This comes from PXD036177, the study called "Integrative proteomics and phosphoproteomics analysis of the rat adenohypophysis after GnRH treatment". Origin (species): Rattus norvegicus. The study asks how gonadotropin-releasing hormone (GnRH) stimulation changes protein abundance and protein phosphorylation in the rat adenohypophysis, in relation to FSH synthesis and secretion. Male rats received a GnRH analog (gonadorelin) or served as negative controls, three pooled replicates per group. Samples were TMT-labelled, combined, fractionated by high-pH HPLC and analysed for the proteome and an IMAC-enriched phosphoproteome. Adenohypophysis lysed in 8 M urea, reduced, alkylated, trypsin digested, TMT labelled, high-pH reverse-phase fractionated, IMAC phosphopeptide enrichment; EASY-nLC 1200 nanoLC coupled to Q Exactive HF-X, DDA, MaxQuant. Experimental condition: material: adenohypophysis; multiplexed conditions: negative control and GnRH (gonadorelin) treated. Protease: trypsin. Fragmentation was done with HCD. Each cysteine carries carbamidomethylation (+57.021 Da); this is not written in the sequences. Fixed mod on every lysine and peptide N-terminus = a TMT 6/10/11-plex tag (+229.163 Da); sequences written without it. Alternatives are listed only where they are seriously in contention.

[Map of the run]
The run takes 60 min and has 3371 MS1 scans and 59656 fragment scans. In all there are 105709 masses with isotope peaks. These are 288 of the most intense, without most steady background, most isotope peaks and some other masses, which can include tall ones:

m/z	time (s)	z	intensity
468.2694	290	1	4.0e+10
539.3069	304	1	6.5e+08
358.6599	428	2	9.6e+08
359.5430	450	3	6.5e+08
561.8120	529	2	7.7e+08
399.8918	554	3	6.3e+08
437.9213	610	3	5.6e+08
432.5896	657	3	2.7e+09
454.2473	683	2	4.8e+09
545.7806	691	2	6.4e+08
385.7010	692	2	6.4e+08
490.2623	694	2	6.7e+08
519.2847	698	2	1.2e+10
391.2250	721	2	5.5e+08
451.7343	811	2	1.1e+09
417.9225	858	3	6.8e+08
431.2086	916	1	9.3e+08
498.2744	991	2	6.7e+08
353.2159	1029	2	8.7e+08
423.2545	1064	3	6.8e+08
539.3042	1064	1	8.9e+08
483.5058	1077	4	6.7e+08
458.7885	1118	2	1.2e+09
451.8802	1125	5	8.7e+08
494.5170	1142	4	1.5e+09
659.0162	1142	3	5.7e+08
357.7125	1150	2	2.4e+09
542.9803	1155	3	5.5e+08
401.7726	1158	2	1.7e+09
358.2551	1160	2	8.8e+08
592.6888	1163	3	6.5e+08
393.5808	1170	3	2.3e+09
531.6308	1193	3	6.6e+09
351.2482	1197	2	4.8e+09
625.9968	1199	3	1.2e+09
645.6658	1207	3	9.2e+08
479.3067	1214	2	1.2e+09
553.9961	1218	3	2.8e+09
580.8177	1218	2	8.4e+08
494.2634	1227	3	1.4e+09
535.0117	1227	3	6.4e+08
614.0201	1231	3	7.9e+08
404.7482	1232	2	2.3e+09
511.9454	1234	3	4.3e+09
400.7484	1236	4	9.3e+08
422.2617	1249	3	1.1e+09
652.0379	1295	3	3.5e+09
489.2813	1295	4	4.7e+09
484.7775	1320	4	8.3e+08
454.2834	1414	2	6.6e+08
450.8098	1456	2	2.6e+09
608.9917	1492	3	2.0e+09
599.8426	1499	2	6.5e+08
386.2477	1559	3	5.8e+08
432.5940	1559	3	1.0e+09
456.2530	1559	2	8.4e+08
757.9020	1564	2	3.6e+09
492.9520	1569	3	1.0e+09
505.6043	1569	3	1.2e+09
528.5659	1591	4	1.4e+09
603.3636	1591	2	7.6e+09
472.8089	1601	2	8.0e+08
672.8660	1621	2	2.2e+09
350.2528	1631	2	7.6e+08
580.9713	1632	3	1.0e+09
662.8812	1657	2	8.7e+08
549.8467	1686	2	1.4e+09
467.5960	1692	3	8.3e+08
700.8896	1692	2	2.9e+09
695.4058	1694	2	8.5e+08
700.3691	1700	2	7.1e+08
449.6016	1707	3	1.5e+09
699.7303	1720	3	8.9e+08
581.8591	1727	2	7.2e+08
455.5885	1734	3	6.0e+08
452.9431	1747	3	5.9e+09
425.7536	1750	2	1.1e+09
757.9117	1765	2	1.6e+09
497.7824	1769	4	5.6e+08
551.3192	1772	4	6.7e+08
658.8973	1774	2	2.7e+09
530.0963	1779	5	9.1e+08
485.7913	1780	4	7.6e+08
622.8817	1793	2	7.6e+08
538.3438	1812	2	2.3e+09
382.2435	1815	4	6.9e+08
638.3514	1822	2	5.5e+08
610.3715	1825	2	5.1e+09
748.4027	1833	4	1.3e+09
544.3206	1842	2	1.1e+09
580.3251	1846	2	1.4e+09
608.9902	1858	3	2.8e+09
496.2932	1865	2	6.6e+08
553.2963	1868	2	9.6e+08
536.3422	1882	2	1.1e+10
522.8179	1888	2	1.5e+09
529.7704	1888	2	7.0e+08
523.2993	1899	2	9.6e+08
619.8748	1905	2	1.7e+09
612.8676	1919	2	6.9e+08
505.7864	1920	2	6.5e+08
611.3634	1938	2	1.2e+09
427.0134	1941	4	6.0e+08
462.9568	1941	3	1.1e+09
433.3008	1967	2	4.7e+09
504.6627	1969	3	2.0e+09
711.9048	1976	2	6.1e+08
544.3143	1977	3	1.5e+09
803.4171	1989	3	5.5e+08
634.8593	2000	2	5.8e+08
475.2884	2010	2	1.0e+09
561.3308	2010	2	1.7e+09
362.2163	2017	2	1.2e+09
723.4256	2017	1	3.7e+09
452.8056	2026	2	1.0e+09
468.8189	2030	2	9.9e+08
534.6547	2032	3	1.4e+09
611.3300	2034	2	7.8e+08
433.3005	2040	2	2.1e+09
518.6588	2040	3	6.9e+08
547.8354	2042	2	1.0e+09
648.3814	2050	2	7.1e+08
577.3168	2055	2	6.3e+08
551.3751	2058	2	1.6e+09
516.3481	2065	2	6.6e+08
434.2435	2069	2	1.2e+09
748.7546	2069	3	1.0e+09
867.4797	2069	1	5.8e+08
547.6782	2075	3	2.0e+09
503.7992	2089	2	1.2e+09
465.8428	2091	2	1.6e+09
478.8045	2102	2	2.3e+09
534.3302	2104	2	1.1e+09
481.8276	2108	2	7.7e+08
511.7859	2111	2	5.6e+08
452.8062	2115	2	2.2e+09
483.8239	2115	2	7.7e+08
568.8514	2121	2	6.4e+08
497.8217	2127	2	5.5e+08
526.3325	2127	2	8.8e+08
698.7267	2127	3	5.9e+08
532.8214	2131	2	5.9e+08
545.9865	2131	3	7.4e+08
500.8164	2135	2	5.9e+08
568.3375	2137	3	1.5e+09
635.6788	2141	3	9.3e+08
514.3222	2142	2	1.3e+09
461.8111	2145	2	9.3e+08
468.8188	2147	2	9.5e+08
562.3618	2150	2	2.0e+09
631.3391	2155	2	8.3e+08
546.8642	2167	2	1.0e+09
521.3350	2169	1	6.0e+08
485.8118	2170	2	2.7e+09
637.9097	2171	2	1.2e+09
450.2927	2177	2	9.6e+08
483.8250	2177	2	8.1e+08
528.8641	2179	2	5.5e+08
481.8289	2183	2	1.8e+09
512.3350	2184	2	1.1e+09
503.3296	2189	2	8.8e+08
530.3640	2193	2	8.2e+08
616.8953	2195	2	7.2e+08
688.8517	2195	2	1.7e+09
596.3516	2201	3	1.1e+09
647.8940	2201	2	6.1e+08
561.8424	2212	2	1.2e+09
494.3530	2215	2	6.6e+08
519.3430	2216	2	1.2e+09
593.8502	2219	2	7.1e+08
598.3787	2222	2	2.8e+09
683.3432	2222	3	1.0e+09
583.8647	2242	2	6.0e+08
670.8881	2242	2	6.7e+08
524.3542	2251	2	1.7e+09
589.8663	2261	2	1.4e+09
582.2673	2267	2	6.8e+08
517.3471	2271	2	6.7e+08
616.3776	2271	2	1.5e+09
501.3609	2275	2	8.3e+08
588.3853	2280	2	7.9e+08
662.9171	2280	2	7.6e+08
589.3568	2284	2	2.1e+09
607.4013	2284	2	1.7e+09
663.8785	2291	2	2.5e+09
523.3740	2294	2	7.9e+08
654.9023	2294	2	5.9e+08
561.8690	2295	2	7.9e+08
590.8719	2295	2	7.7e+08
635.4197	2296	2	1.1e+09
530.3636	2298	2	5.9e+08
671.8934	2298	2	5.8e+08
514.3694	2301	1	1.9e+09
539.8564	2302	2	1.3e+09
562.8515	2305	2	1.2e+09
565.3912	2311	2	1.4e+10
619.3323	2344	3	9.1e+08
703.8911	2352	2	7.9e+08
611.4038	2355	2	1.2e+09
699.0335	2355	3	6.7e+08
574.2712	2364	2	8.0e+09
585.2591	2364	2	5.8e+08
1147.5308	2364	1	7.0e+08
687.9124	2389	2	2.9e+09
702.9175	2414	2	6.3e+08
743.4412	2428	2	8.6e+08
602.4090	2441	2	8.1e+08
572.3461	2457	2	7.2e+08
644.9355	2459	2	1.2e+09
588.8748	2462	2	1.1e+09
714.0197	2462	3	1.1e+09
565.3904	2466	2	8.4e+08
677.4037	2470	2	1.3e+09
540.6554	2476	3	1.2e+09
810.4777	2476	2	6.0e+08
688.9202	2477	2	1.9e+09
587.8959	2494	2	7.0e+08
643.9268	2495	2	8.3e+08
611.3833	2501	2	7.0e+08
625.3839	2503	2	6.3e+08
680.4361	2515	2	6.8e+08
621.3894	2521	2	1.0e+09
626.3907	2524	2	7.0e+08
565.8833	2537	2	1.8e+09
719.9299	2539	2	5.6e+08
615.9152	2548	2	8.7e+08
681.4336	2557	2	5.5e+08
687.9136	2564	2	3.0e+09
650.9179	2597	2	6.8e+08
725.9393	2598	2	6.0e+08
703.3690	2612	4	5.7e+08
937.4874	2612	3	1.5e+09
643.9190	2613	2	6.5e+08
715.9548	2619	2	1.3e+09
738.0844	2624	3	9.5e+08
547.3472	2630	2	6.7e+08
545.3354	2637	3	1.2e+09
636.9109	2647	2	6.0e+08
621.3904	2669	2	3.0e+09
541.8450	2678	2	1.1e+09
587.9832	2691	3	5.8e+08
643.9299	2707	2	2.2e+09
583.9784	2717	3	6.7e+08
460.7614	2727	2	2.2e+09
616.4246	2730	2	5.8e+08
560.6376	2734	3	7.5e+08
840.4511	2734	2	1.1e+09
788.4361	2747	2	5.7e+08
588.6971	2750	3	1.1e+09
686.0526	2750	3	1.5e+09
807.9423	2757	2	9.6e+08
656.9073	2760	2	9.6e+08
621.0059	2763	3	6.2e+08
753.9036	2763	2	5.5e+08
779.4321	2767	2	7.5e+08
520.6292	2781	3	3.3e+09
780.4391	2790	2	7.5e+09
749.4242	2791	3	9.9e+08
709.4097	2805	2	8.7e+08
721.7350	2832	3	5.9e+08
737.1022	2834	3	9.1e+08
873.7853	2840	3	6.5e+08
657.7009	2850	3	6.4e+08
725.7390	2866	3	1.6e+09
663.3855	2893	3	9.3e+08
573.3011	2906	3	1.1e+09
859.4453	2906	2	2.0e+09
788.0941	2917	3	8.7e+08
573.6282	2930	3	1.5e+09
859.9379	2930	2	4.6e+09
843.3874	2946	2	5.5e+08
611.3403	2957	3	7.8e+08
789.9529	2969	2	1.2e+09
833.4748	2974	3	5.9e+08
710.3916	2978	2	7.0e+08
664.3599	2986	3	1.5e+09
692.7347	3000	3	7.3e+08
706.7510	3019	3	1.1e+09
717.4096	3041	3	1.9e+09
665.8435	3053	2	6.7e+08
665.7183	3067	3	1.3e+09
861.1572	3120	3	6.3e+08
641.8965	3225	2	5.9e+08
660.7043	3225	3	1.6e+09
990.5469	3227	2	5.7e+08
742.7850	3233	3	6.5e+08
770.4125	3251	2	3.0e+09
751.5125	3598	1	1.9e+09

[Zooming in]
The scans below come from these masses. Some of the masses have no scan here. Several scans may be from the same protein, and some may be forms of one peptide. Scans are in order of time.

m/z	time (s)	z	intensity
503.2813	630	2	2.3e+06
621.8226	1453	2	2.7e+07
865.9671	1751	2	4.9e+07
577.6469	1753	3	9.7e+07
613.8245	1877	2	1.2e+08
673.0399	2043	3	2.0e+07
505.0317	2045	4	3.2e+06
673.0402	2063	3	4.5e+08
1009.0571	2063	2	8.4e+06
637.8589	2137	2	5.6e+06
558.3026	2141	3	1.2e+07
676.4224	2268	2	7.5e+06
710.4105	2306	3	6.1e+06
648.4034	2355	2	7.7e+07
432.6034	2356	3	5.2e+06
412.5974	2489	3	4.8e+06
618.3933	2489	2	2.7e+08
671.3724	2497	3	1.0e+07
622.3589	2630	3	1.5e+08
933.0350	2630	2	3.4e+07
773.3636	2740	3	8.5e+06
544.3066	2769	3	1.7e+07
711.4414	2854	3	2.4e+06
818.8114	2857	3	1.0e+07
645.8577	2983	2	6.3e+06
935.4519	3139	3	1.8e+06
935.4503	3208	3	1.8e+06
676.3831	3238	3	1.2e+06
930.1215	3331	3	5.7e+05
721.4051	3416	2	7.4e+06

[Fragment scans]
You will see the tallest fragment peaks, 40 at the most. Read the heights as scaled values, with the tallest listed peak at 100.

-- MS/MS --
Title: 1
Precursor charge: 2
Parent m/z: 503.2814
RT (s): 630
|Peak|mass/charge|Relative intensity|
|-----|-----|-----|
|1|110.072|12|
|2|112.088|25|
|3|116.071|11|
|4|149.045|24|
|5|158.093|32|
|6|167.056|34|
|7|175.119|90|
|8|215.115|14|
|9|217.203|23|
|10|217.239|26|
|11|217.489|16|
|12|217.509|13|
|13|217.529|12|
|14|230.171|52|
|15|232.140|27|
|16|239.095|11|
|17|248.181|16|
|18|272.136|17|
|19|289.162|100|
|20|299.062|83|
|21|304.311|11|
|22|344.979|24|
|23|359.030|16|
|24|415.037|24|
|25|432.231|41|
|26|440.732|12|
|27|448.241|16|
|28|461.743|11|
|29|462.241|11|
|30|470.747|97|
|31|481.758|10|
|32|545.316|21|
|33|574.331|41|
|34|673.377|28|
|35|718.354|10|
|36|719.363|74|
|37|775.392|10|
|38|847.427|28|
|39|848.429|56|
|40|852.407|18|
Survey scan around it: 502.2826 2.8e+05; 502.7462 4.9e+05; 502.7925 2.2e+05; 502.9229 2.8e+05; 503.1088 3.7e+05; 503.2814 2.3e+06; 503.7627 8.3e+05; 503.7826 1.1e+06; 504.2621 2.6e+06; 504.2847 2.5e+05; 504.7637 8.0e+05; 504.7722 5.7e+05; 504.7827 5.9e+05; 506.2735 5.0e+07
Marked peaks:
m/z 112.088: immonium R-NH3
m/z 158.093: y1-NH3+
m/z 175.119: y1+
m/z 215.115: y2-NH3+
m/z 230.171: whole tag
m/z 232.140: y2+
m/z 432.231: b2+
m/z 545.316: b3+
m/z 574.331: y5+
m/z 673.377: b4+
Proposed peptide: SDIQTGR (0.90); else SDLSQAR (0.05)
From: Pre-mRNA-processing factor 19 (Prpf19, Q9JMJ4)

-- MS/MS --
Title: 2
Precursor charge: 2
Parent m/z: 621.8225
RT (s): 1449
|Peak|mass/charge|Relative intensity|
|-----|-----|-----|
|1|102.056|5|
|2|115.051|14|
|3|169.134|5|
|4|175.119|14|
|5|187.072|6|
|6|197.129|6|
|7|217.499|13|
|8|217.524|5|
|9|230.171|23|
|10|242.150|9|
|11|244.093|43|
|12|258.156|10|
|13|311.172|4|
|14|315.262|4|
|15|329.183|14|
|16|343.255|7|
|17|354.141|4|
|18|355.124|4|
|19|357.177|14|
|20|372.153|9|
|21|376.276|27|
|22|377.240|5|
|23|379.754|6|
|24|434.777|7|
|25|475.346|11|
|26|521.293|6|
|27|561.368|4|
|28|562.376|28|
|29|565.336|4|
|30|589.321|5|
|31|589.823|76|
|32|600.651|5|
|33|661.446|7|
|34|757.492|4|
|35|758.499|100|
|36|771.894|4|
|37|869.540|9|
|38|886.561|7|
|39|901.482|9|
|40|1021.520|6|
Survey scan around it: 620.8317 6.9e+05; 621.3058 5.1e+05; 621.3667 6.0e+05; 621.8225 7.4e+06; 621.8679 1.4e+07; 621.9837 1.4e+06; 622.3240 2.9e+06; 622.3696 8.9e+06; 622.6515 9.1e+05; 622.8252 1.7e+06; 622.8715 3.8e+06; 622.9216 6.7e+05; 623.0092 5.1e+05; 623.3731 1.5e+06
Marked peaks:
m/z 175.119: y1+
m/z 230.171: whole tag
m/z 377.240: b1+
m/z 561.368: b3+
m/z 589.823: precursor-CH4SO++
Proposed peptide: FIASTGM[Oxidation]DR (0.90)
From: Pre-mRNA-processing factor 19 (Prpf19, Q9JMJ4)

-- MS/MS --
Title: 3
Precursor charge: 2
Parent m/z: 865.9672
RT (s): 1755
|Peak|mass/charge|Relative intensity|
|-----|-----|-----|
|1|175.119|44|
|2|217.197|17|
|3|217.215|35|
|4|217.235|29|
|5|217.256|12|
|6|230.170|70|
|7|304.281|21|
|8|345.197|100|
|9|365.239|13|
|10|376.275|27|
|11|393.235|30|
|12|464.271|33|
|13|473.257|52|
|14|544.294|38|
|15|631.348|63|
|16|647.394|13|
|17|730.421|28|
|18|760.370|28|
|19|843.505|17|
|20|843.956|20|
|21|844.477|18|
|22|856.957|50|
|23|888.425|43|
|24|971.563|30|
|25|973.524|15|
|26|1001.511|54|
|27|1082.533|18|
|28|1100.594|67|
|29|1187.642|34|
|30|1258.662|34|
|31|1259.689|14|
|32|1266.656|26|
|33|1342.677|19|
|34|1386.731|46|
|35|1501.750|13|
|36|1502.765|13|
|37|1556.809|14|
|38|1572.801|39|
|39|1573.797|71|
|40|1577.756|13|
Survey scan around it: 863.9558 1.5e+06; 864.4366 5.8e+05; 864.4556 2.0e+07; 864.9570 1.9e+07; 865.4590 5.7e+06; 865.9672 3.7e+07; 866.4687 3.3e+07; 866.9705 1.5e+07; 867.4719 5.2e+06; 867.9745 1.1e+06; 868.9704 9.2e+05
Marked peaks:
m/z 175.119: y1+
m/z 230.170: whole tag
m/z 345.197: b1+
m/z 473.257: b2+
m/z 544.294: b3+
m/z 631.348: y6+
m/z 730.421: y7+
m/z 760.370: b5+
m/z 843.505: y8+
m/z 856.957: precursor-H2O++
m/z 888.425: b6+
m/z 971.563: y9+
m/z 1001.511: b7+
m/z 1187.642: y11+
m/z 1258.662: y12+
m/z 1342.677: b11+
m/z 1386.731: y13+
m/z 1556.809: b13+
Proposed peptide: DQASEQLVGGQLTR (0.99)
From: Mannosyl-oligosaccharide glucosidase (Mogs, O88941)

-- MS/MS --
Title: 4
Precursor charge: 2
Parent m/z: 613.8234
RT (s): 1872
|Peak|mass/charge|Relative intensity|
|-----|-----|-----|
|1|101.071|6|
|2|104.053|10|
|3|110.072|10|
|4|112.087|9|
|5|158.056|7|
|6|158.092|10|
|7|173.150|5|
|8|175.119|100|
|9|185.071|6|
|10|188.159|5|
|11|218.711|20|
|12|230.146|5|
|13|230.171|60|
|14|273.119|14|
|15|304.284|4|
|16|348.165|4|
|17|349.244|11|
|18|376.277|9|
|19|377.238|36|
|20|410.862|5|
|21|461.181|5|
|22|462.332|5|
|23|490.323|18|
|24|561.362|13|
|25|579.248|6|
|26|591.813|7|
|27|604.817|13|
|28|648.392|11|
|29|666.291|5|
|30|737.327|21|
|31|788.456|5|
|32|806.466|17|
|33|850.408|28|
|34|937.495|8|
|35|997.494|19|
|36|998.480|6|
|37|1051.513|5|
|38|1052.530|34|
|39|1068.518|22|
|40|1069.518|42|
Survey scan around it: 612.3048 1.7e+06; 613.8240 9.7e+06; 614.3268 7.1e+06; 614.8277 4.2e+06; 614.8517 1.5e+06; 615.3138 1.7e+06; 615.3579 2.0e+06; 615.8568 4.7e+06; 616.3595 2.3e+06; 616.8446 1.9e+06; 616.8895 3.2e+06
Relative to scan 2, the neutral mass is about 16.00 Da lighter. Shared peaks include scan 2's b1+, b3+ and y1+.
Marked peaks:
m/z 104.053: immonium M
m/z 112.087: immonium R-NH3
m/z 158.092: y1-NH3+
m/z 175.119: y1+
m/z 230.171: whole tag
m/z 273.119: y2-NH3+
m/z 349.244: a1+
m/z 377.238: b1+
m/z 461.181: y4-NH3+
m/z 462.332: a2+
m/z 490.323: b2+
m/z 561.362: b3+
m/z 579.248: y5+
m/z 604.817: precursor-H2O++
m/z 648.392: b4+
m/z 666.291: y6+
m/z 737.327: y7+
m/z 788.456: b6-H2O+
m/z 806.466: b6+
m/z 850.408: y8+
m/z 937.495: b7+
m/z 1052.530: b8+
Proposed peptide: FIASTGMDR (0.99)
From: Pre-mRNA-processing factor 19 (Prpf19, Q9JMJ4)

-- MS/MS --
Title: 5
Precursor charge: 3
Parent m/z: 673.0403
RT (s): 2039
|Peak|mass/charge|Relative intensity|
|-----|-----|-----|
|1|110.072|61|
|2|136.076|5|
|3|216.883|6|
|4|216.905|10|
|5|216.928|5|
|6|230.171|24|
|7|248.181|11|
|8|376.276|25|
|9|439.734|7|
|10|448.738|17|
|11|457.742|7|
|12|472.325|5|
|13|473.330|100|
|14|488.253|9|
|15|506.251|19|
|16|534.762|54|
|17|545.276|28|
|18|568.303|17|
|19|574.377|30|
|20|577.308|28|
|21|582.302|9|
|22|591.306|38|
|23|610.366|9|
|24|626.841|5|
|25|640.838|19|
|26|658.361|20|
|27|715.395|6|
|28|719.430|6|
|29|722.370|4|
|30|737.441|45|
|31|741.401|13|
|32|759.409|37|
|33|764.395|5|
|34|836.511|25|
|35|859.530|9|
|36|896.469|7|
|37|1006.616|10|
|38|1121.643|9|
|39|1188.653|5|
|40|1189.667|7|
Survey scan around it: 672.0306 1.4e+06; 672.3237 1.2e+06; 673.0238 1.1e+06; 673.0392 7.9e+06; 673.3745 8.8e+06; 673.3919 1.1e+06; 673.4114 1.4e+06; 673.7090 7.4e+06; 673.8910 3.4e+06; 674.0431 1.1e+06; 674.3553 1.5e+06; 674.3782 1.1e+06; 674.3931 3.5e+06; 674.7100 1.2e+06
Marked peaks:
m/z 110.072: immonium H
m/z 136.076: immonium Y
m/z 230.171: whole tag
m/z 376.276: y1+
m/z 439.734: b6-H2O++
m/z 448.738: b6++
m/z 473.330: y2+
m/z 506.251: b7++
m/z 534.762: b8++
m/z 545.276: b3+
m/z 574.377: y3+
m/z 582.302: b9-H2O++
m/z 591.306: b9++
m/z 640.838: b10++
m/z 658.361: b4+
m/z 719.430: y4-H2O+
m/z 722.370: b11++
m/z 737.441: y4+
m/z 741.401: b5-H2O+
m/z 759.409: b5+
m/z 836.511: y5+
m/z 896.469: b6+
m/z 1006.616: y7+
m/z 1121.643: y8+
Proposed peptide: AEDITHN[Deamidated]GIVYTPK (0.99)
From: Alpha-1-macroglobulin (A1m, Q63041)

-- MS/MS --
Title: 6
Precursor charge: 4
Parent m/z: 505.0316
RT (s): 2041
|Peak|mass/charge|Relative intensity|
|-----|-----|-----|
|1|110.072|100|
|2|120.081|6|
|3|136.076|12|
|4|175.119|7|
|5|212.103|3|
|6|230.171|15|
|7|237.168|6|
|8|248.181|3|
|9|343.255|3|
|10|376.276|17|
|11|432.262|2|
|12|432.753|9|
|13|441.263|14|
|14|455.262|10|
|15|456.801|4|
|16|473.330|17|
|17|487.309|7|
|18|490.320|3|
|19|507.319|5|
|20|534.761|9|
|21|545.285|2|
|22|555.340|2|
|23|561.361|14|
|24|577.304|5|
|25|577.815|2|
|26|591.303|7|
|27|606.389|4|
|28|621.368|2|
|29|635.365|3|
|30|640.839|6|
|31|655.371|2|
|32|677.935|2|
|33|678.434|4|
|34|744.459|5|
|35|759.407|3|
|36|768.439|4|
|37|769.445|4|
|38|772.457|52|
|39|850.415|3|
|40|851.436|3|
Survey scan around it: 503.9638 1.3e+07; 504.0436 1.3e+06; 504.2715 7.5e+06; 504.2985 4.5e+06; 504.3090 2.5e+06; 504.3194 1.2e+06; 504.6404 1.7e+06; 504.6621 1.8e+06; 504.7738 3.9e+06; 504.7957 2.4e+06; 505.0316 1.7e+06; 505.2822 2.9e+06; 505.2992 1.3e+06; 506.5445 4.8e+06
Same neutral mass as scan 5, at another charge and at about the same time. Shared peaks include that scan's b5+, b8++, b9++, b10++, y1+ and y2+.
Marked peaks:
m/z 110.072: immonium H
m/z 136.076: immonium Y
m/z 230.171: whole tag
m/z 237.168: y2++
m/z 376.276: y1+
m/z 473.330: y2+
m/z 534.761: b8++
m/z 591.303: b9++
m/z 640.839: b10++
m/z 759.407: b5+
Proposed peptide: AEDITHN[Deamidated]GIVYTPK (0.95)
From: Alpha-1-macroglobulin (A1m, Q63041)

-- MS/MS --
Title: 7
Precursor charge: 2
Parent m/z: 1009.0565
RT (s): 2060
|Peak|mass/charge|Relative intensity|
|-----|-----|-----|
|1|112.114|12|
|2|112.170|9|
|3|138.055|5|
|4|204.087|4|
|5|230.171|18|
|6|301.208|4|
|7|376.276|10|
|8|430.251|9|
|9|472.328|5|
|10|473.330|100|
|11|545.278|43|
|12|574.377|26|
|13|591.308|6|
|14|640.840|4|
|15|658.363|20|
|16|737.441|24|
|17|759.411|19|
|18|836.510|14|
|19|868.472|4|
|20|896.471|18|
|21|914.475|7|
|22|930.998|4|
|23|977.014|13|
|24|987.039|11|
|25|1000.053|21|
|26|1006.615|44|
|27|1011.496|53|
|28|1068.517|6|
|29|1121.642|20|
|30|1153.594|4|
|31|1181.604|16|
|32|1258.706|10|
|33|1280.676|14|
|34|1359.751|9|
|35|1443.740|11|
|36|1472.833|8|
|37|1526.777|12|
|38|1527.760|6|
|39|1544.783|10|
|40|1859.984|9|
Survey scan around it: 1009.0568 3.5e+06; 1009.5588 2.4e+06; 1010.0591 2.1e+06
Same neutral mass as scan 5, in a different charge state and at about the same time. Recurring here: scan 5's b10++, y1+, y2+, y3+, y4+, y5+, y7+ and y8+.
Marked peaks:
m/z 230.171: whole tag
m/z 301.208: b1+
m/z 376.276: y1+
m/z 430.251: b2+
m/z 473.330: y2+
m/z 545.278: b3+
m/z 574.377: y3+
m/z 591.308: b9++
m/z 640.840: b10++
m/z 658.363: b4+
m/z 737.441: y4+
m/z 759.411: b5+
m/z 836.510: y5+
m/z 868.472: a6+
m/z 896.471: b6+
m/z 1000.053: precursor-H2O++
m/z 1006.615: y7+
m/z 1011.496: b7+
m/z 1068.517: b8+
m/z 1121.642: y8+
m/z 1181.604: b9+
m/z 1258.706: y9+
m/z 1280.676: b10+
m/z 1359.751: y10+
m/z 1443.740: b11+
m/z 1472.833: y11+
m/z 1526.777: b12-H2O+
m/z 1527.760: b12-NH3+
m/z 1544.783: b12+
Proposed peptide: AEDITHN[Deamidated]GIVYTPK (0.99)
From: Alpha-1-macroglobulin (A1m, Q63041)

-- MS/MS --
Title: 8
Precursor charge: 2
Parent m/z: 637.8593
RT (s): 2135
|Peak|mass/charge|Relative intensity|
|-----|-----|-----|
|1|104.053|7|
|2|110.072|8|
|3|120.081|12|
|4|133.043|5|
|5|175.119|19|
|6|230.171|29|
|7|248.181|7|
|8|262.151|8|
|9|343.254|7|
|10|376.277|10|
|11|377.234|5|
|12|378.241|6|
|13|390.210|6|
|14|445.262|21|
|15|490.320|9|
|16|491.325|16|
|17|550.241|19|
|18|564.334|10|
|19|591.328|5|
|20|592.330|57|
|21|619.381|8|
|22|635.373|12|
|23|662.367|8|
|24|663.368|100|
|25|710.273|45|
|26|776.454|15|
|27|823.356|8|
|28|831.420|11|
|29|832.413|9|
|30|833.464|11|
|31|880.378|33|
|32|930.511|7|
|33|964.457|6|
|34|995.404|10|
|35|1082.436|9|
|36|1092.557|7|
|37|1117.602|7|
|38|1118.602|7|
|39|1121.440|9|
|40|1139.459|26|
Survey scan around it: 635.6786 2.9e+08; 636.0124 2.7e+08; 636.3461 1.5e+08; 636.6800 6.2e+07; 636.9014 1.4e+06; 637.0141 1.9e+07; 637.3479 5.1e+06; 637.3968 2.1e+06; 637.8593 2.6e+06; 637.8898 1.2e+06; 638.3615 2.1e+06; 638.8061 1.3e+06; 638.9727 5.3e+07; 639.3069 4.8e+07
Marked peaks:
m/z 104.053: immonium M
m/z 175.119: y1+
m/z 230.171: whole tag
m/z 930.511: y10+
Proposed peptide: DVAMVAGGLGR (0.60)
From: ATPase H+ transporting accessory protein 1 (Atp6ap1, A0A8I6ADV4), if the peptide is right

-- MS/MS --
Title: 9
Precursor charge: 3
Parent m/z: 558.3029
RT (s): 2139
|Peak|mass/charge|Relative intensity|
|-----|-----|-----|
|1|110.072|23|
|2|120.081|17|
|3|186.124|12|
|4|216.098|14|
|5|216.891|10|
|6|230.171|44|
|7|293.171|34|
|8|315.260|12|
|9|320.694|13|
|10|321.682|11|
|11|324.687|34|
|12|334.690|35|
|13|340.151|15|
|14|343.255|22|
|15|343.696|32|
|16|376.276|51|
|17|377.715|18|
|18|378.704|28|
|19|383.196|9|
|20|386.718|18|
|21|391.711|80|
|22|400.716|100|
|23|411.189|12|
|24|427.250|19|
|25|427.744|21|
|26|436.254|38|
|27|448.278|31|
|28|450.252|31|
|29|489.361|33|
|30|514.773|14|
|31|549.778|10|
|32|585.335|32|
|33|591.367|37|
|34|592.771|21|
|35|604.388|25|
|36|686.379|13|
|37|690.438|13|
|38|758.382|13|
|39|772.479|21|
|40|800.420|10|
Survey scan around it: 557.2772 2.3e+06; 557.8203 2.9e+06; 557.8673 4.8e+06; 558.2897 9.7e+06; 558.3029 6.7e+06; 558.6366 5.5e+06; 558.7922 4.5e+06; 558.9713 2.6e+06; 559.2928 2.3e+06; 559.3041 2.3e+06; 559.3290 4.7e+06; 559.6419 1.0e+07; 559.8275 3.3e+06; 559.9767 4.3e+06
Marked peaks:
m/z 120.081: immonium F
m/z 230.171: whole tag
m/z 324.687: b3++
m/z 376.276: y1+
m/z 489.361: y2+
m/z 592.771: b7++
m/z 604.388: y3+
Proposed peptide: RFDCNFDLK (0.99)
From: E3 ubiquitin-protein ligase RNF167 (Rnf167, Q5XIL0)

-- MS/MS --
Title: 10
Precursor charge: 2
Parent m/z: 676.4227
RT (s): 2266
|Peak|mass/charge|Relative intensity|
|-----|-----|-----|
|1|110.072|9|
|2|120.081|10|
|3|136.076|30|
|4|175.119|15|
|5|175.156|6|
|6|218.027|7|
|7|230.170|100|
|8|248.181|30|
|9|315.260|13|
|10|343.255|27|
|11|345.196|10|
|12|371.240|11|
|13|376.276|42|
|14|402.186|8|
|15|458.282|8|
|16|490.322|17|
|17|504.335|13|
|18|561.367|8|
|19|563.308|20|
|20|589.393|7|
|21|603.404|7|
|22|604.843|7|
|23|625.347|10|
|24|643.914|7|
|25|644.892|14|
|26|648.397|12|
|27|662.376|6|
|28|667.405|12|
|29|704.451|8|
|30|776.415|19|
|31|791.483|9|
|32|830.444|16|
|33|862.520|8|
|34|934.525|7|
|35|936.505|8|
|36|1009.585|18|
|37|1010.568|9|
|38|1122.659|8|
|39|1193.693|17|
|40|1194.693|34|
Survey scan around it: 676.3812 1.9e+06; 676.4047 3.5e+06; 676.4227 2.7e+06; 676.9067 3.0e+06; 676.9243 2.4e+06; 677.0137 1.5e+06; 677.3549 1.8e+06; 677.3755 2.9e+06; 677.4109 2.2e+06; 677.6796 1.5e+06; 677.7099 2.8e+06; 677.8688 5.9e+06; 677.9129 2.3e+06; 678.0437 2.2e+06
Marked peaks:
m/z 120.081: immonium F
m/z 230.170: whole tag
m/z 315.260: a1+
m/z 343.255: b1+
m/z 376.276: y1+
m/z 490.322: b2+
m/z 504.335: y2+
m/z 603.404: y3+
m/z 648.397: b4+
m/z 704.451: y4+
m/z 791.483: y5+
m/z 862.520: y6+
m/z 1009.585: y7+
Proposed peptide: LFASTVQK (0.99)
From: nucleoside-triphosphate phosphatase (Entpd4, A6HTH4)

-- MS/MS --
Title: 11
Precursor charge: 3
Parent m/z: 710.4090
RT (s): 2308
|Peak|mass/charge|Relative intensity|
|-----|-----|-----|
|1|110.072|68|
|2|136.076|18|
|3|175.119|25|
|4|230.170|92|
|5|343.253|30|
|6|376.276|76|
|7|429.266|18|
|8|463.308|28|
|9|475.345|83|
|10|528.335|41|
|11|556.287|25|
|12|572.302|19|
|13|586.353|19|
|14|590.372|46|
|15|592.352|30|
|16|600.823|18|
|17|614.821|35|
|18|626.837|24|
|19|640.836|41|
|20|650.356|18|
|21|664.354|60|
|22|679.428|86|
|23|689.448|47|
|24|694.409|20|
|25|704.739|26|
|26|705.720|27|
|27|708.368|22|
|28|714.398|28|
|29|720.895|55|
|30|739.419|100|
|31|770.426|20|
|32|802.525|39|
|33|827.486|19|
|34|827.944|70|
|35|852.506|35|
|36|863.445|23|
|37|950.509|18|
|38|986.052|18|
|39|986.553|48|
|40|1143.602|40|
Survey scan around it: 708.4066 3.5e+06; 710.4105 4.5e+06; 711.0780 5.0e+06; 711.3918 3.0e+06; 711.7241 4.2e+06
Marked peaks:
m/z 230.170: whole tag
m/z 343.253: b1+
m/z 376.276: y1+
m/z 475.345: y2+
m/z 590.372: y3+
m/z 614.821: b9++
m/z 664.354: b10++
m/z 704.739: precursor-NH3+++
m/z 714.398: y11-NH3++
m/z 720.895: b11++
m/z 770.426: b12++
m/z 802.525: y5+
m/z 827.944: b13++
Proposed peptide: IGERPNSNMVIVDVK (0.99)
From: Alpha-1-macroglobulin (A1m, Q63041)

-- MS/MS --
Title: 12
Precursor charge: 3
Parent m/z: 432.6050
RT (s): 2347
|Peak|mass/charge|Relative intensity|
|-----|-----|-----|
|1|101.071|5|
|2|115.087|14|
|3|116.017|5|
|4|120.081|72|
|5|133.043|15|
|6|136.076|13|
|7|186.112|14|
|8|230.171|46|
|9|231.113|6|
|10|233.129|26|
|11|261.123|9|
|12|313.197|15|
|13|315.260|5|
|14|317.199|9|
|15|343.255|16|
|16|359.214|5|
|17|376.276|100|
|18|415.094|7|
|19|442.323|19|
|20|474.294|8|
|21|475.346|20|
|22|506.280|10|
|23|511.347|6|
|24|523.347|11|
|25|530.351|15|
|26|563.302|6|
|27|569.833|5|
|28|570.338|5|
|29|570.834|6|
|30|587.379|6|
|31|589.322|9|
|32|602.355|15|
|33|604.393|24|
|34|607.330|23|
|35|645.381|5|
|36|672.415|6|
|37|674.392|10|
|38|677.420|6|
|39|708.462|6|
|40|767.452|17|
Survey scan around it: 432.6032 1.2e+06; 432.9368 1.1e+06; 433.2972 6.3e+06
Marked peaks:
m/z 120.081: immonium F
m/z 230.171: whole tag
m/z 315.260: a1+
m/z 343.255: b1+
m/z 376.276: y1+
m/z 475.346: y2+
m/z 674.392: b4+
Proposed peptide: LTTEFVK (0.95)
From: Mannosyl-oligosaccharide glucosidase (Mogs, O88941)

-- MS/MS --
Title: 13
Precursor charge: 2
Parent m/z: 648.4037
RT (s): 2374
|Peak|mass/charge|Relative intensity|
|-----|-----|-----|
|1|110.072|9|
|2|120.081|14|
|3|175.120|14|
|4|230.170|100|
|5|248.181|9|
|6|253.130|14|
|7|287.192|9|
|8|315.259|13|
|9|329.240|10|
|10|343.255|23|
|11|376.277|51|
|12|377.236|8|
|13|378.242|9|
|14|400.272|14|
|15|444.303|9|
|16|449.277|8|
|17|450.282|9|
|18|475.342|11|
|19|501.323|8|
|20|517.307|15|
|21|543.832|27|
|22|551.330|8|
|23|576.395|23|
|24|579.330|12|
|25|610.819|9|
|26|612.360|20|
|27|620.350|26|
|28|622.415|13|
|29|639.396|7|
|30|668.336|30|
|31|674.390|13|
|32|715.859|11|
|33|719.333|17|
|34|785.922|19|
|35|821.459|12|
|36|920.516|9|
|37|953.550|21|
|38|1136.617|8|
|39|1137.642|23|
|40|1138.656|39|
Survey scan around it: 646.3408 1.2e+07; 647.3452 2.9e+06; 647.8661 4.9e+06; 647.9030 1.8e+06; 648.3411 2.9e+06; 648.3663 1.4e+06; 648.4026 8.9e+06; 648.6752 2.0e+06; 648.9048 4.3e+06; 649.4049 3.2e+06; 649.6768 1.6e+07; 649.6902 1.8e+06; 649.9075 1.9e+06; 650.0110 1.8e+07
The same neutral mass as scan 12, in a different charge state and at about the same time. Shared peaks include scan 12's b1+, b4+, y1+ and y2+.
Marked peaks:
m/z 120.081: immonium F
m/z 230.170: whole tag
m/z 315.259: a1+
m/z 343.255: b1+
m/z 376.277: y1+
m/z 444.303: b2+
m/z 475.342: y2+
m/z 622.415: y3+
m/z 639.396: precursor-H2O++
m/z 674.390: b4+
m/z 821.459: b5+
m/z 920.516: b6+
m/z 953.550: y6+
Proposed peptide: LTTEFVK (0.99)
From: Mannosyl-oligosaccharide glucosidase (Mogs, O88941)

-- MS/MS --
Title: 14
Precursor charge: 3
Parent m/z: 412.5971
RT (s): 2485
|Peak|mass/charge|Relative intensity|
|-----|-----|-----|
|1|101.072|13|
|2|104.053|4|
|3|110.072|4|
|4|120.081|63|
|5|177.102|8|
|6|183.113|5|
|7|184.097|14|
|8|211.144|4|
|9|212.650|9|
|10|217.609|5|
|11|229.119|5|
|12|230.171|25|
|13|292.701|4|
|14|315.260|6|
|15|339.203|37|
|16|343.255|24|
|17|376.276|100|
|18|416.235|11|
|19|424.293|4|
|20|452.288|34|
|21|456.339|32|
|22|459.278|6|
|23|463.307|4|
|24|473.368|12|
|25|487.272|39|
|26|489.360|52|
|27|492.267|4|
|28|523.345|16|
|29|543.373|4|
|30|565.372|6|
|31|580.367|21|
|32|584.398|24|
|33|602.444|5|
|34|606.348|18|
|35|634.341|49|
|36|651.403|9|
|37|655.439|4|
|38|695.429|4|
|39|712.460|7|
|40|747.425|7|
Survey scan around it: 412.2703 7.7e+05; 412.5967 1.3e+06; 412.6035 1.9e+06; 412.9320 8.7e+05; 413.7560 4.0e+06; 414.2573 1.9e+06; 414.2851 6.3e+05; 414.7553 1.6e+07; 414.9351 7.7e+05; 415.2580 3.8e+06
Marked peaks:
m/z 120.081: immonium F
m/z 230.171: whole tag
m/z 376.276: y1+
m/z 416.235: b2+
m/z 459.278: a3+
m/z 487.272: b3+
m/z 489.360: y2+
m/z 602.444: y3+
m/z 606.348: a4+
m/z 634.341: b4+
m/z 747.425: b5+
Proposed peptide: GEAFILK (0.80)
From: Alpha-1-macroglobulin (A1m, Q63041), if the peptide is right
Probably mixed in: ILQAGFK/3 at m/z 412.27, with b2+ 456.339, y2+ 523.345, y3+ 580.367, b3+ 584.398, y4+ 651.403, b4+ 655.439, b5+ 712.460

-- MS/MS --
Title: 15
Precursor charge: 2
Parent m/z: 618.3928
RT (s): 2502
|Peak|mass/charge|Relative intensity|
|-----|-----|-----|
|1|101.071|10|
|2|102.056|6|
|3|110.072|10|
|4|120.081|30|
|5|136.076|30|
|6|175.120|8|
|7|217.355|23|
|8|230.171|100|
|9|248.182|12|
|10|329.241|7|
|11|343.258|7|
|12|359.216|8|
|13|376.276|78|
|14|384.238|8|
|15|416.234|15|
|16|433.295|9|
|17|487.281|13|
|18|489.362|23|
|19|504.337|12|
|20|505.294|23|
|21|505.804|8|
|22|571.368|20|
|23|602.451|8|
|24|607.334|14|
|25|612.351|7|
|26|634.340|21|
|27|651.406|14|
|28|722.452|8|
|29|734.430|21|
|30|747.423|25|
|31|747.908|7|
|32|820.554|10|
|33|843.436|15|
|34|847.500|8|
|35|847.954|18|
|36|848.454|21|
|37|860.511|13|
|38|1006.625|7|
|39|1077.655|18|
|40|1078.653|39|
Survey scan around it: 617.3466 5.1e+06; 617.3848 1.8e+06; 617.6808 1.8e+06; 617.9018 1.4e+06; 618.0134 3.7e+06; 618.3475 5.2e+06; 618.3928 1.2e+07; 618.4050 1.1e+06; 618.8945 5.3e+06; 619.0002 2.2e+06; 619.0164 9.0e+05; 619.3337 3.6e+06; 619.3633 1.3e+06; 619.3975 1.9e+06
Marked peaks:
m/z 102.056: immonium E
m/z 120.081: immonium F
m/z 230.171: whole tag
m/z 376.276: y1+
m/z 416.234: b2+
m/z 489.362: y2+
m/z 602.451: y3+
m/z 634.340: b4+
m/z 747.423: b5+
m/z 820.554: y5+
m/z 860.511: b6+
Proposed peptide: GEAFILK (0.50)
From: Alpha-1-macroglobulin (A1m, Q63041), if the peptide is right

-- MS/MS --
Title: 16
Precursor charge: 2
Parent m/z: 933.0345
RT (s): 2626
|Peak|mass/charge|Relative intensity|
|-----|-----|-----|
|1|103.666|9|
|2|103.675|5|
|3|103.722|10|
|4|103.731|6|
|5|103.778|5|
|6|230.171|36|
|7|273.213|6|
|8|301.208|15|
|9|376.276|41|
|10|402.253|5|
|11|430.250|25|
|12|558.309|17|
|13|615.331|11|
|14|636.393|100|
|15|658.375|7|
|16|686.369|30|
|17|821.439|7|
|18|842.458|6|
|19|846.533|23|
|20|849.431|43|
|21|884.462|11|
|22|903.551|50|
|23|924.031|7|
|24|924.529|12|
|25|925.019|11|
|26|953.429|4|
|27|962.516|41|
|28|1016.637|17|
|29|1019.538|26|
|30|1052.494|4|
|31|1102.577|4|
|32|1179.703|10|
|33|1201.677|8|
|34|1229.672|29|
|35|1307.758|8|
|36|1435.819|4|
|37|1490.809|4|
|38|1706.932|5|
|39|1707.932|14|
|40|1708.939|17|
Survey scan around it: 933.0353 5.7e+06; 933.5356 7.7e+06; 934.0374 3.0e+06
Marked peaks:
m/z 230.171: whole tag
m/z 273.213: a1+
m/z 301.208: b1+
m/z 376.276: y1+
m/z 402.253: a2+
m/z 430.250: b2+
m/z 558.309: b3+
m/z 615.331: b4+
m/z 636.393: y3+
m/z 658.375: a5+
m/z 686.369: b5+
m/z 821.439: a6+
m/z 846.533: y5+
m/z 849.431: b6+
m/z 903.551: y6+
m/z 924.031: precursor-H2O++
m/z 924.529: precursor-NH3++
m/z 962.516: b7+
m/z 1016.637: y7+
m/z 1019.538: b8+
m/z 1179.703: y8+
m/z 1201.677: a10+
m/z 1229.672: b10+
m/z 1307.758: y10+
m/z 1435.819: y11+
Proposed peptide: AEQGAYLGPLPYK (0.99)
From: Alpha-1-macroglobulin (A1m, Q63041)

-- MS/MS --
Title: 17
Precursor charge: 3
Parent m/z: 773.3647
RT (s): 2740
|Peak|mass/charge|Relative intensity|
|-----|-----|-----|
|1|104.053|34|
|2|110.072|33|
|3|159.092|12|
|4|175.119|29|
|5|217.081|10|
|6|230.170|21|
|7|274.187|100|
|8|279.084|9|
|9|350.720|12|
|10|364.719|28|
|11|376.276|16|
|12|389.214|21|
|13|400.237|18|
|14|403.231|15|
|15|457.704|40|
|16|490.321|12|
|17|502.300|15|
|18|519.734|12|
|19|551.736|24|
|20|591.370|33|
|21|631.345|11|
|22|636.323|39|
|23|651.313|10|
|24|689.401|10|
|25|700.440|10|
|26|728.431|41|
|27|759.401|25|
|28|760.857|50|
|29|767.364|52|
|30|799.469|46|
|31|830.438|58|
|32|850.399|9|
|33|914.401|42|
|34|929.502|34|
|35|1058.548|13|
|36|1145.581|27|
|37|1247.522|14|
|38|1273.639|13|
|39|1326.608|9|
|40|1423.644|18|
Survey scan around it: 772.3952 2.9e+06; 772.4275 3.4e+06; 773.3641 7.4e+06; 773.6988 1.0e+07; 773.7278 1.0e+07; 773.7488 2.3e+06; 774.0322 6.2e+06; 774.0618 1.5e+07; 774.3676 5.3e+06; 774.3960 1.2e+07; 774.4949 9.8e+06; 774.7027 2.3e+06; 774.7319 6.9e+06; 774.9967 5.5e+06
Marked peaks:
m/z 104.053: immonium M
m/z 175.119: y1+
m/z 217.081: int(SE)
m/z 230.170: whole tag
m/z 274.187: y2+
m/z 279.084: int(MM[Oxidation])
m/z 400.237: b2-H2O+
m/z 403.231: y3+
m/z 502.300: y4+
m/z 631.345: y5+
m/z 636.323: b4+
m/z 759.401: y6+
m/z 767.364: b5+
m/z 830.438: y7+
m/z 850.399: b6-CH4SO+
m/z 914.401: b6+
m/z 929.502: y8+
m/z 1058.548: y9+
m/z 1145.581: y10+
m/z 1273.639: y12+
Proposed peptide: TSSMMM[Oxidation]MGASEVAQEVEVR (0.98)
From: Alpha-1-macroglobulin (A1m, Q63041)

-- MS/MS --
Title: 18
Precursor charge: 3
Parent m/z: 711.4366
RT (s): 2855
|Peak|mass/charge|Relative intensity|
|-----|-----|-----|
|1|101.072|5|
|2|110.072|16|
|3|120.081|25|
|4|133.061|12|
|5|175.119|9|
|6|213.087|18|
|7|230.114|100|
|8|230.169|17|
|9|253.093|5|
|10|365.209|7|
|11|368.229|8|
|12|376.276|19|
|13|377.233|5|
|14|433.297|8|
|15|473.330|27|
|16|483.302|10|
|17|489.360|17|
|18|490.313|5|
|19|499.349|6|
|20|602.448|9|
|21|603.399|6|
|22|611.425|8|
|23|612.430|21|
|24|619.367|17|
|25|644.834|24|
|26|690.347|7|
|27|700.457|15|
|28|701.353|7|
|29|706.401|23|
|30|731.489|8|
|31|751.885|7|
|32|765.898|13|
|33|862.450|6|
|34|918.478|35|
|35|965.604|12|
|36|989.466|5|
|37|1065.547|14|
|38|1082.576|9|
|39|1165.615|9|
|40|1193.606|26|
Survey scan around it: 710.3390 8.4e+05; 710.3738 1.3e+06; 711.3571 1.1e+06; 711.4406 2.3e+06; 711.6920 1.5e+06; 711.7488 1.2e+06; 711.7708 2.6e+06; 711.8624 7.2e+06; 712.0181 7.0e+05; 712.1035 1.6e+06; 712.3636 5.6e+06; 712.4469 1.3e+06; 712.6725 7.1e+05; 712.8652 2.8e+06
Marked peaks:
m/z 101.072: immonium Q
m/z 230.169: whole tag
m/z 376.276: y1+
m/z 473.330: y2+
m/z 483.302: y7++
m/z 499.349: b3+
m/z 612.430: b4+
m/z 965.604: y7+
Proposed peptide: GLVLPVGGSSAPGPLQPK (0.90)
From: Mediator of RNA polymerase II transcription subunit 25 (Med25, A0A8I6AJG1)

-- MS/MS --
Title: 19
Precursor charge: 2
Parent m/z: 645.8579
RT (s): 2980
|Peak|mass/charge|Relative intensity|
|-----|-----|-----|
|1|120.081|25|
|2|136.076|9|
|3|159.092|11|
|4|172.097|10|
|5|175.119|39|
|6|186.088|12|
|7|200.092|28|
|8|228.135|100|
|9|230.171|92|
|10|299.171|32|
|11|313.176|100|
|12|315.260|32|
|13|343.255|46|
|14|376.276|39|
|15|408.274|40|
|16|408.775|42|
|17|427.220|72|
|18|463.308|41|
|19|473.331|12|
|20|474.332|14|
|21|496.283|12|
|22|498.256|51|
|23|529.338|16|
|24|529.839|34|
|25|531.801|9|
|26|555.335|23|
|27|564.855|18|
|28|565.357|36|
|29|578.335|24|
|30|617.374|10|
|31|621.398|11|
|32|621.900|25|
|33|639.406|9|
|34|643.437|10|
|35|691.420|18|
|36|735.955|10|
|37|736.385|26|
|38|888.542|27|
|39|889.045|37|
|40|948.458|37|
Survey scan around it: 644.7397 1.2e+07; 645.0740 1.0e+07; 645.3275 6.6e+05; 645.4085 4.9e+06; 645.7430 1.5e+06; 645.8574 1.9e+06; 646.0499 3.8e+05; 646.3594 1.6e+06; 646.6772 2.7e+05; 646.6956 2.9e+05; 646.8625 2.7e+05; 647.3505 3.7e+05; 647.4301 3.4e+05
Marked peaks:
m/z 120.081: immonium F
m/z 159.092: immonium W
m/z 175.119: y1+
m/z 230.171: whole tag
m/z 315.260: a1+
m/z 343.255: b1+
m/z 555.335: b3+
m/z 736.385: y5+
m/z 948.458: y7+
Proposed peptide: IPDWFLDR (0.90)
From: Small ribosomal subunit protein uS13 (Rps18, P62271) (or a close relative)

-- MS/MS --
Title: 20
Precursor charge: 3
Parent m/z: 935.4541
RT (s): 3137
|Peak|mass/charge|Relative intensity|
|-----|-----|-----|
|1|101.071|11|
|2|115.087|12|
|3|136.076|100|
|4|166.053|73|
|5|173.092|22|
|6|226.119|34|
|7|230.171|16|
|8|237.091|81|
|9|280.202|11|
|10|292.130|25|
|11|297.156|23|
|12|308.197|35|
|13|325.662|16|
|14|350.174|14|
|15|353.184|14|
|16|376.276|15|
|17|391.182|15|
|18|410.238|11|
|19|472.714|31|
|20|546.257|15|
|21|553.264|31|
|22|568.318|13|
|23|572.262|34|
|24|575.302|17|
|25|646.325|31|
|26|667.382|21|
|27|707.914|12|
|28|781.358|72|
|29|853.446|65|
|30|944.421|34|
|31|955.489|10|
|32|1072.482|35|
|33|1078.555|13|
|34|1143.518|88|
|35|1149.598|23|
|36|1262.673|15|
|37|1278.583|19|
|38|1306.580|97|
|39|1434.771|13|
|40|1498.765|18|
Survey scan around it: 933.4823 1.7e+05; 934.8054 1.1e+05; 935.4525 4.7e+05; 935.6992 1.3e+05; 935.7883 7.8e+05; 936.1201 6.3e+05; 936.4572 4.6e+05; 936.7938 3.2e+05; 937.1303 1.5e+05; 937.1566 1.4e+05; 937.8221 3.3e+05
Marked peaks:
m/z 101.071: immonium Q
m/z 136.076: immonium Y
m/z 166.053: y1+
m/z 173.092: y2-CH4SO+
m/z 226.119: int(PQ)
m/z 230.171: whole tag
m/z 237.091: y2+
m/z 292.130: int(YQ)
m/z 297.156: int(PQA)
m/z 308.197: int(PPL)
m/z 350.174: y3+
m/z 410.238: int(PQAL)
m/z 546.257: int(PYVGE)
m/z 553.264: b2+
m/z 646.325: y6+
m/z 667.382: int(PPLPYV)
m/z 781.358: b4+
m/z 944.421: b5+
m/z 1072.482: b6+
m/z 1143.518: b7+
m/z 1278.583: a8+
m/z 1306.580: b8+
m/z 1434.771: y14-CH4SO+
m/z 1498.765: y14+
Proposed peptide: YCPMYQAYPPLPYVGEPQALAM[Oxidation] (0.90)
From: Alpha-1-macroglobulin (A1m, Q63041)

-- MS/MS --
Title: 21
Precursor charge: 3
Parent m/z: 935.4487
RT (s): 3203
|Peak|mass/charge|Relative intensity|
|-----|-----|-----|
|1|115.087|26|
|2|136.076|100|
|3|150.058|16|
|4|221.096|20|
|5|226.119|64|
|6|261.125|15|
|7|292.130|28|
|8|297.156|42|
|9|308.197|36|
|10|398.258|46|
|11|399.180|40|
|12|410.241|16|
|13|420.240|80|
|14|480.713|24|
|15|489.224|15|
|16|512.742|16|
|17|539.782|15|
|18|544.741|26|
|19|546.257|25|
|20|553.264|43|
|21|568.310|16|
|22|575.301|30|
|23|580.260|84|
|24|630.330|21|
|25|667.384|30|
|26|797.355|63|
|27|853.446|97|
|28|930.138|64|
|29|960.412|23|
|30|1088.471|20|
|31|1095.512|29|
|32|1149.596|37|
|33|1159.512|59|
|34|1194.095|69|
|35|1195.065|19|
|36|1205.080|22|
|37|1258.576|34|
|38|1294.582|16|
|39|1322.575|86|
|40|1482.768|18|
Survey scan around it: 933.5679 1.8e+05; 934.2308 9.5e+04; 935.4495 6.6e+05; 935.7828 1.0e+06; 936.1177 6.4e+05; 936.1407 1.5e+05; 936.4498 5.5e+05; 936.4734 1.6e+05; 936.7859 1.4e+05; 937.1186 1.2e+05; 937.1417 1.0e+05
Marked peaks:
m/z 136.076: immonium Y
m/z 150.058: y1+
m/z 221.096: y2+
m/z 297.156: int(PQA)
m/z 308.197: int(PPL)
m/z 410.241: int(PQAL)
m/z 546.257: int(PYVGE)
m/z 553.264: b2+
m/z 568.310: int(PPLPY)
m/z 630.330: y6+
m/z 667.384: int(PPLPYV)
m/z 797.355: b4+
m/z 960.412: b5+
m/z 1088.471: b6+
m/z 1095.512: b7-CH4SO+
m/z 1159.512: b7+
m/z 1258.576: b8-CH4SO+
m/z 1294.582: a8+
m/z 1322.575: b8+
m/z 1482.768: y14+
Proposed peptide: YCPM[Oxidation]YQAYPPLPYVGEPQALAM (0.80); else YCP[Oxidation]MYQAYPPLPYVGEPQALAM (0.10)
From: Alpha-1-macroglobulin (A1m, Q63041)

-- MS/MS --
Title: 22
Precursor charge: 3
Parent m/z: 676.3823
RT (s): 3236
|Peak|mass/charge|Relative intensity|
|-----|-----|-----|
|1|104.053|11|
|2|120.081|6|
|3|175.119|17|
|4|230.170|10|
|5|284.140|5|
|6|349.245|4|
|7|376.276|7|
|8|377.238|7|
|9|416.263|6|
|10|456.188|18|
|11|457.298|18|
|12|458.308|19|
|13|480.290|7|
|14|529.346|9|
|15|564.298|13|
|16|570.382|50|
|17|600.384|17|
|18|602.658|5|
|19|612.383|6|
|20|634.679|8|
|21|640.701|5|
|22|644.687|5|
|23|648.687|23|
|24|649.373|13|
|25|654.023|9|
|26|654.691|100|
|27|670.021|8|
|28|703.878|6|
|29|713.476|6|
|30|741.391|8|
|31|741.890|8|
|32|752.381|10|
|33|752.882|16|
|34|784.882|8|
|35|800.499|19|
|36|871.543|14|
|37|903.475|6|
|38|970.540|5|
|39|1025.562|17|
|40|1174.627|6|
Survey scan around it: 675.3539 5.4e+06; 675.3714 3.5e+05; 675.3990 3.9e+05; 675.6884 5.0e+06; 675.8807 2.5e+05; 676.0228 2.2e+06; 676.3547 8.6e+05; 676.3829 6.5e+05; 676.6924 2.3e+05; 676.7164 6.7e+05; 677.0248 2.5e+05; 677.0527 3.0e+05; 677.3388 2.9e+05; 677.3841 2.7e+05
Marked peaks:
m/z 104.053: immonium M
m/z 175.119: y1+
m/z 230.170: whole tag
m/z 416.263: y3+
m/z 456.188: int(PWGD)
m/z 457.298: b2+
m/z 529.346: y4+
m/z 570.382: b3+
m/z 600.384: y5+
m/z 800.499: y7+
m/z 871.543: y8+
m/z 1025.562: b7+
m/z 1174.627: y11+
Proposed peptide: QVIPWGDMASLALLQR (0.99)
From: Vacuolar protein sorting-associated protein 29 (Vps29, B2RZ78)

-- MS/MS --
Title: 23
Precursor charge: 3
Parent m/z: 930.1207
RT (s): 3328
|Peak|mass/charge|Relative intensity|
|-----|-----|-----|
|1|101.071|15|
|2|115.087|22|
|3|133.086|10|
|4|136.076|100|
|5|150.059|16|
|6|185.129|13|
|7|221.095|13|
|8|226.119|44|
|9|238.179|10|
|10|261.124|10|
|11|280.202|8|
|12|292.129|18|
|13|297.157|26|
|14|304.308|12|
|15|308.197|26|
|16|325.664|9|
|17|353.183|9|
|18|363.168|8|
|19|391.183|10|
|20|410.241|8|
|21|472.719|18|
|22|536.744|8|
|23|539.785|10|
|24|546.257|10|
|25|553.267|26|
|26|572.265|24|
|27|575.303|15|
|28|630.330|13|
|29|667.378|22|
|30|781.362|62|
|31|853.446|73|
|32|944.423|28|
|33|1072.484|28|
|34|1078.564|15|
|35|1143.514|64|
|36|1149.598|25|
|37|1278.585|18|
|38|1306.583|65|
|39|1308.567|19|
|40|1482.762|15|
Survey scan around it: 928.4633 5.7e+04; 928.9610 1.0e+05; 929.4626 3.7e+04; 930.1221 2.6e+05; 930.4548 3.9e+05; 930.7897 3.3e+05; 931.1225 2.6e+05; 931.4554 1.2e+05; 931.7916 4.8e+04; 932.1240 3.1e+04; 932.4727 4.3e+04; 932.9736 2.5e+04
Compared with scan 20, the neutral mass is about 16.00 Da lighter. Recurring here: that scan's b2+, b4+, b5+, b6+, b7+ and b8+. Moved by the same mass: scan 20's y1+ to 150.059, y2+ to 221.095, y6+ to 630.330, y14+ to 1482.762.
Marked peaks:
m/z 101.071: immonium Q
m/z 136.076: immonium Y
m/z 150.059: y1+
m/z 185.129: int(AL)
m/z 221.095: y2+
m/z 226.119: int(PQ)
m/z 261.124: int(YP)
m/z 292.129: int(YQ)
m/z 297.157: int(PQA)
m/z 308.197: int(PPL)
m/z 363.168: int(YQA)
m/z 410.241: int(PQAL)
m/z 546.257: int(PYVGE)
m/z 553.267: b2+
m/z 630.330: y6+
m/z 667.378: int(PPLPYV)
m/z 781.362: b4+
m/z 944.423: b5+
m/z 1072.484: b6+
m/z 1143.514: b7+
m/z 1278.585: a8+
m/z 1306.583: b8+
m/z 1482.762: y14+
Proposed peptide: YCPMYQAYPPLPYVGEPQALAM (0.90)
From: Alpha-1-macroglobulin (A1m, Q63041)

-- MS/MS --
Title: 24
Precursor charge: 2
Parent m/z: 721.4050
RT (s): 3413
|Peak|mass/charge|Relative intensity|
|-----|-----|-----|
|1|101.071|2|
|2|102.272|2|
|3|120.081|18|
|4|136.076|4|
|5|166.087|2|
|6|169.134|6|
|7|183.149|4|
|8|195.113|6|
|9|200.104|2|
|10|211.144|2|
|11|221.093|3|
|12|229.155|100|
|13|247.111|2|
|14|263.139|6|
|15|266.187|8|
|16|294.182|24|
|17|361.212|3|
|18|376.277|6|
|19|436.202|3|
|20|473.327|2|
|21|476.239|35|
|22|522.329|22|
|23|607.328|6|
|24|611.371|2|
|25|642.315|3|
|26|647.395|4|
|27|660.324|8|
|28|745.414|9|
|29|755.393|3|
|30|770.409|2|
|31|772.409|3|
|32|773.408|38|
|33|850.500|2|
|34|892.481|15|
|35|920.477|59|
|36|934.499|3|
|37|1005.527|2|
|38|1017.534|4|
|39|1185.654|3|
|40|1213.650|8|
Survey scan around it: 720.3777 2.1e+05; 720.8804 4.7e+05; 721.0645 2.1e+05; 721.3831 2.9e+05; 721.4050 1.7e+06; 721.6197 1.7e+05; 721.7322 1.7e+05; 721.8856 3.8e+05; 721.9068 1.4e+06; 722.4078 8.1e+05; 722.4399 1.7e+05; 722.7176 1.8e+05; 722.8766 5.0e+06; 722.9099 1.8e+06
Marked peaks:
m/z 120.081: immonium F
m/z 195.113: int(PP)
m/z 211.144: y2-H2O+
m/z 229.155: y2+
m/z 294.182: int(PPV)
m/z 361.212: b1+
m/z 476.239: b2+
m/z 522.329: y5+
m/z 642.315: b4-H2O+
m/z 660.324: b4+
m/z 745.414: a5+
m/z 755.393: b5-H2O+
m/z 773.408: b5+
m/z 892.481: a6+
m/z 920.477: b6+
m/z 1017.534: b7+
m/z 1185.654: a9+
m/z 1213.650: b9+
Proposed peptide: MDPSLFPPVPL (0.99)
From: Mannosyl-oligosaccharide glucosidase (Mogs, O88941)

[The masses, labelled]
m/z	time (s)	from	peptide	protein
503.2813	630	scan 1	SDIQTGR	Prpf19
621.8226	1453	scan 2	FIASTGM[Oxidation]DR	Prpf19
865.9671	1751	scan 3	DQASEQLVGGQLTR	Mogs
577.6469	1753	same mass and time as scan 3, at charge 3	DQASEQLVGGQLTR	Mogs
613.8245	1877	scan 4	FIASTGMDR	Prpf19
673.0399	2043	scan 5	AEDITHN[Deamidated]GIVYTPK	A1m
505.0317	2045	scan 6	AEDITHN[Deamidated]GIVYTPK	A1m
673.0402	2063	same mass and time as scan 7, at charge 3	AEDITHN[Deamidated]GIVYTPK	A1m
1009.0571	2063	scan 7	AEDITHN[Deamidated]GIVYTPK	A1m
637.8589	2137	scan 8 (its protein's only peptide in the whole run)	DVAMVAGGLGR (uncertain)	Atp6ap1, if the peptide is right (rests on one peptide)
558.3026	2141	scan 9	RFDCNFDLK	Rnf167
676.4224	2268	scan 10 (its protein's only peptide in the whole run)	LFASTVQK	Entpd4 (rests on one peptide)
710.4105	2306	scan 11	IGERPNSNMVIVDVK	A1m
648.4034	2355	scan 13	LTTEFVK	Mogs
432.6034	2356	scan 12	LTTEFVK	Mogs
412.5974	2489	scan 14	GEAFILK (uncertain)	A1m, if the peptide is right
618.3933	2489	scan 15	GEAFILK (uncertain)	A1m, if the peptide is right
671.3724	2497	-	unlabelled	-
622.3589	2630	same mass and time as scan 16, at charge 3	AEQGAYLGPLPYK	A1m
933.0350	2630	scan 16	AEQGAYLGPLPYK	A1m
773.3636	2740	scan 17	TSSMMM[Oxidation]MGASEVAQEVEVR	A1m
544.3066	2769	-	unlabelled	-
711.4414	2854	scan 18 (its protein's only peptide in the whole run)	GLVLPVGGSSAPGPLQPK	Med25 (rests on one peptide)
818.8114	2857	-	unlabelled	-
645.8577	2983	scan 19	IPDWFLDR	Rps18 (or a close relative)
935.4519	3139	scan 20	YCPMYQAYPPLPYVGEPQALAM[Oxidation]	A1m
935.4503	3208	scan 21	YCPM[Oxidation]YQAYPPLPYVGEPQALAM (site uncertain)	A1m
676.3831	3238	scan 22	QVIPWGDMASLALLQR	Vps29
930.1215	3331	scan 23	YCPMYQAYPPLPYVGEPQALAM	A1m
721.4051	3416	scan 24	MDPSLFPPVPL	Mogs

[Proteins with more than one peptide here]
- Scans 1, 2 and 4: 2 peptides of Pre-mRNA-processing factor 19 (Prpf19, Q9JMJ4). These scans cover residues 333-339 and 489-497 of its 504 residues.
- Scans 3, 12, 13 and 24: 3 peptides of Mannosyl-oligosaccharide glucosidase (Mogs, O88941). These scans cover residues 167-173, 343-356 and 421-431 of its 834 residues.
- Scans 5, 6, 7, 11, 16, 17, 20, 21 and 23: 5 peptides of Alpha-1-macroglobulin (A1m, Q63041). These scans cover residues 625-637, 645-658, 688-709, 724-742 and 1394-1408 of its 1500 residues. Scans 14 and 15 may belong here too.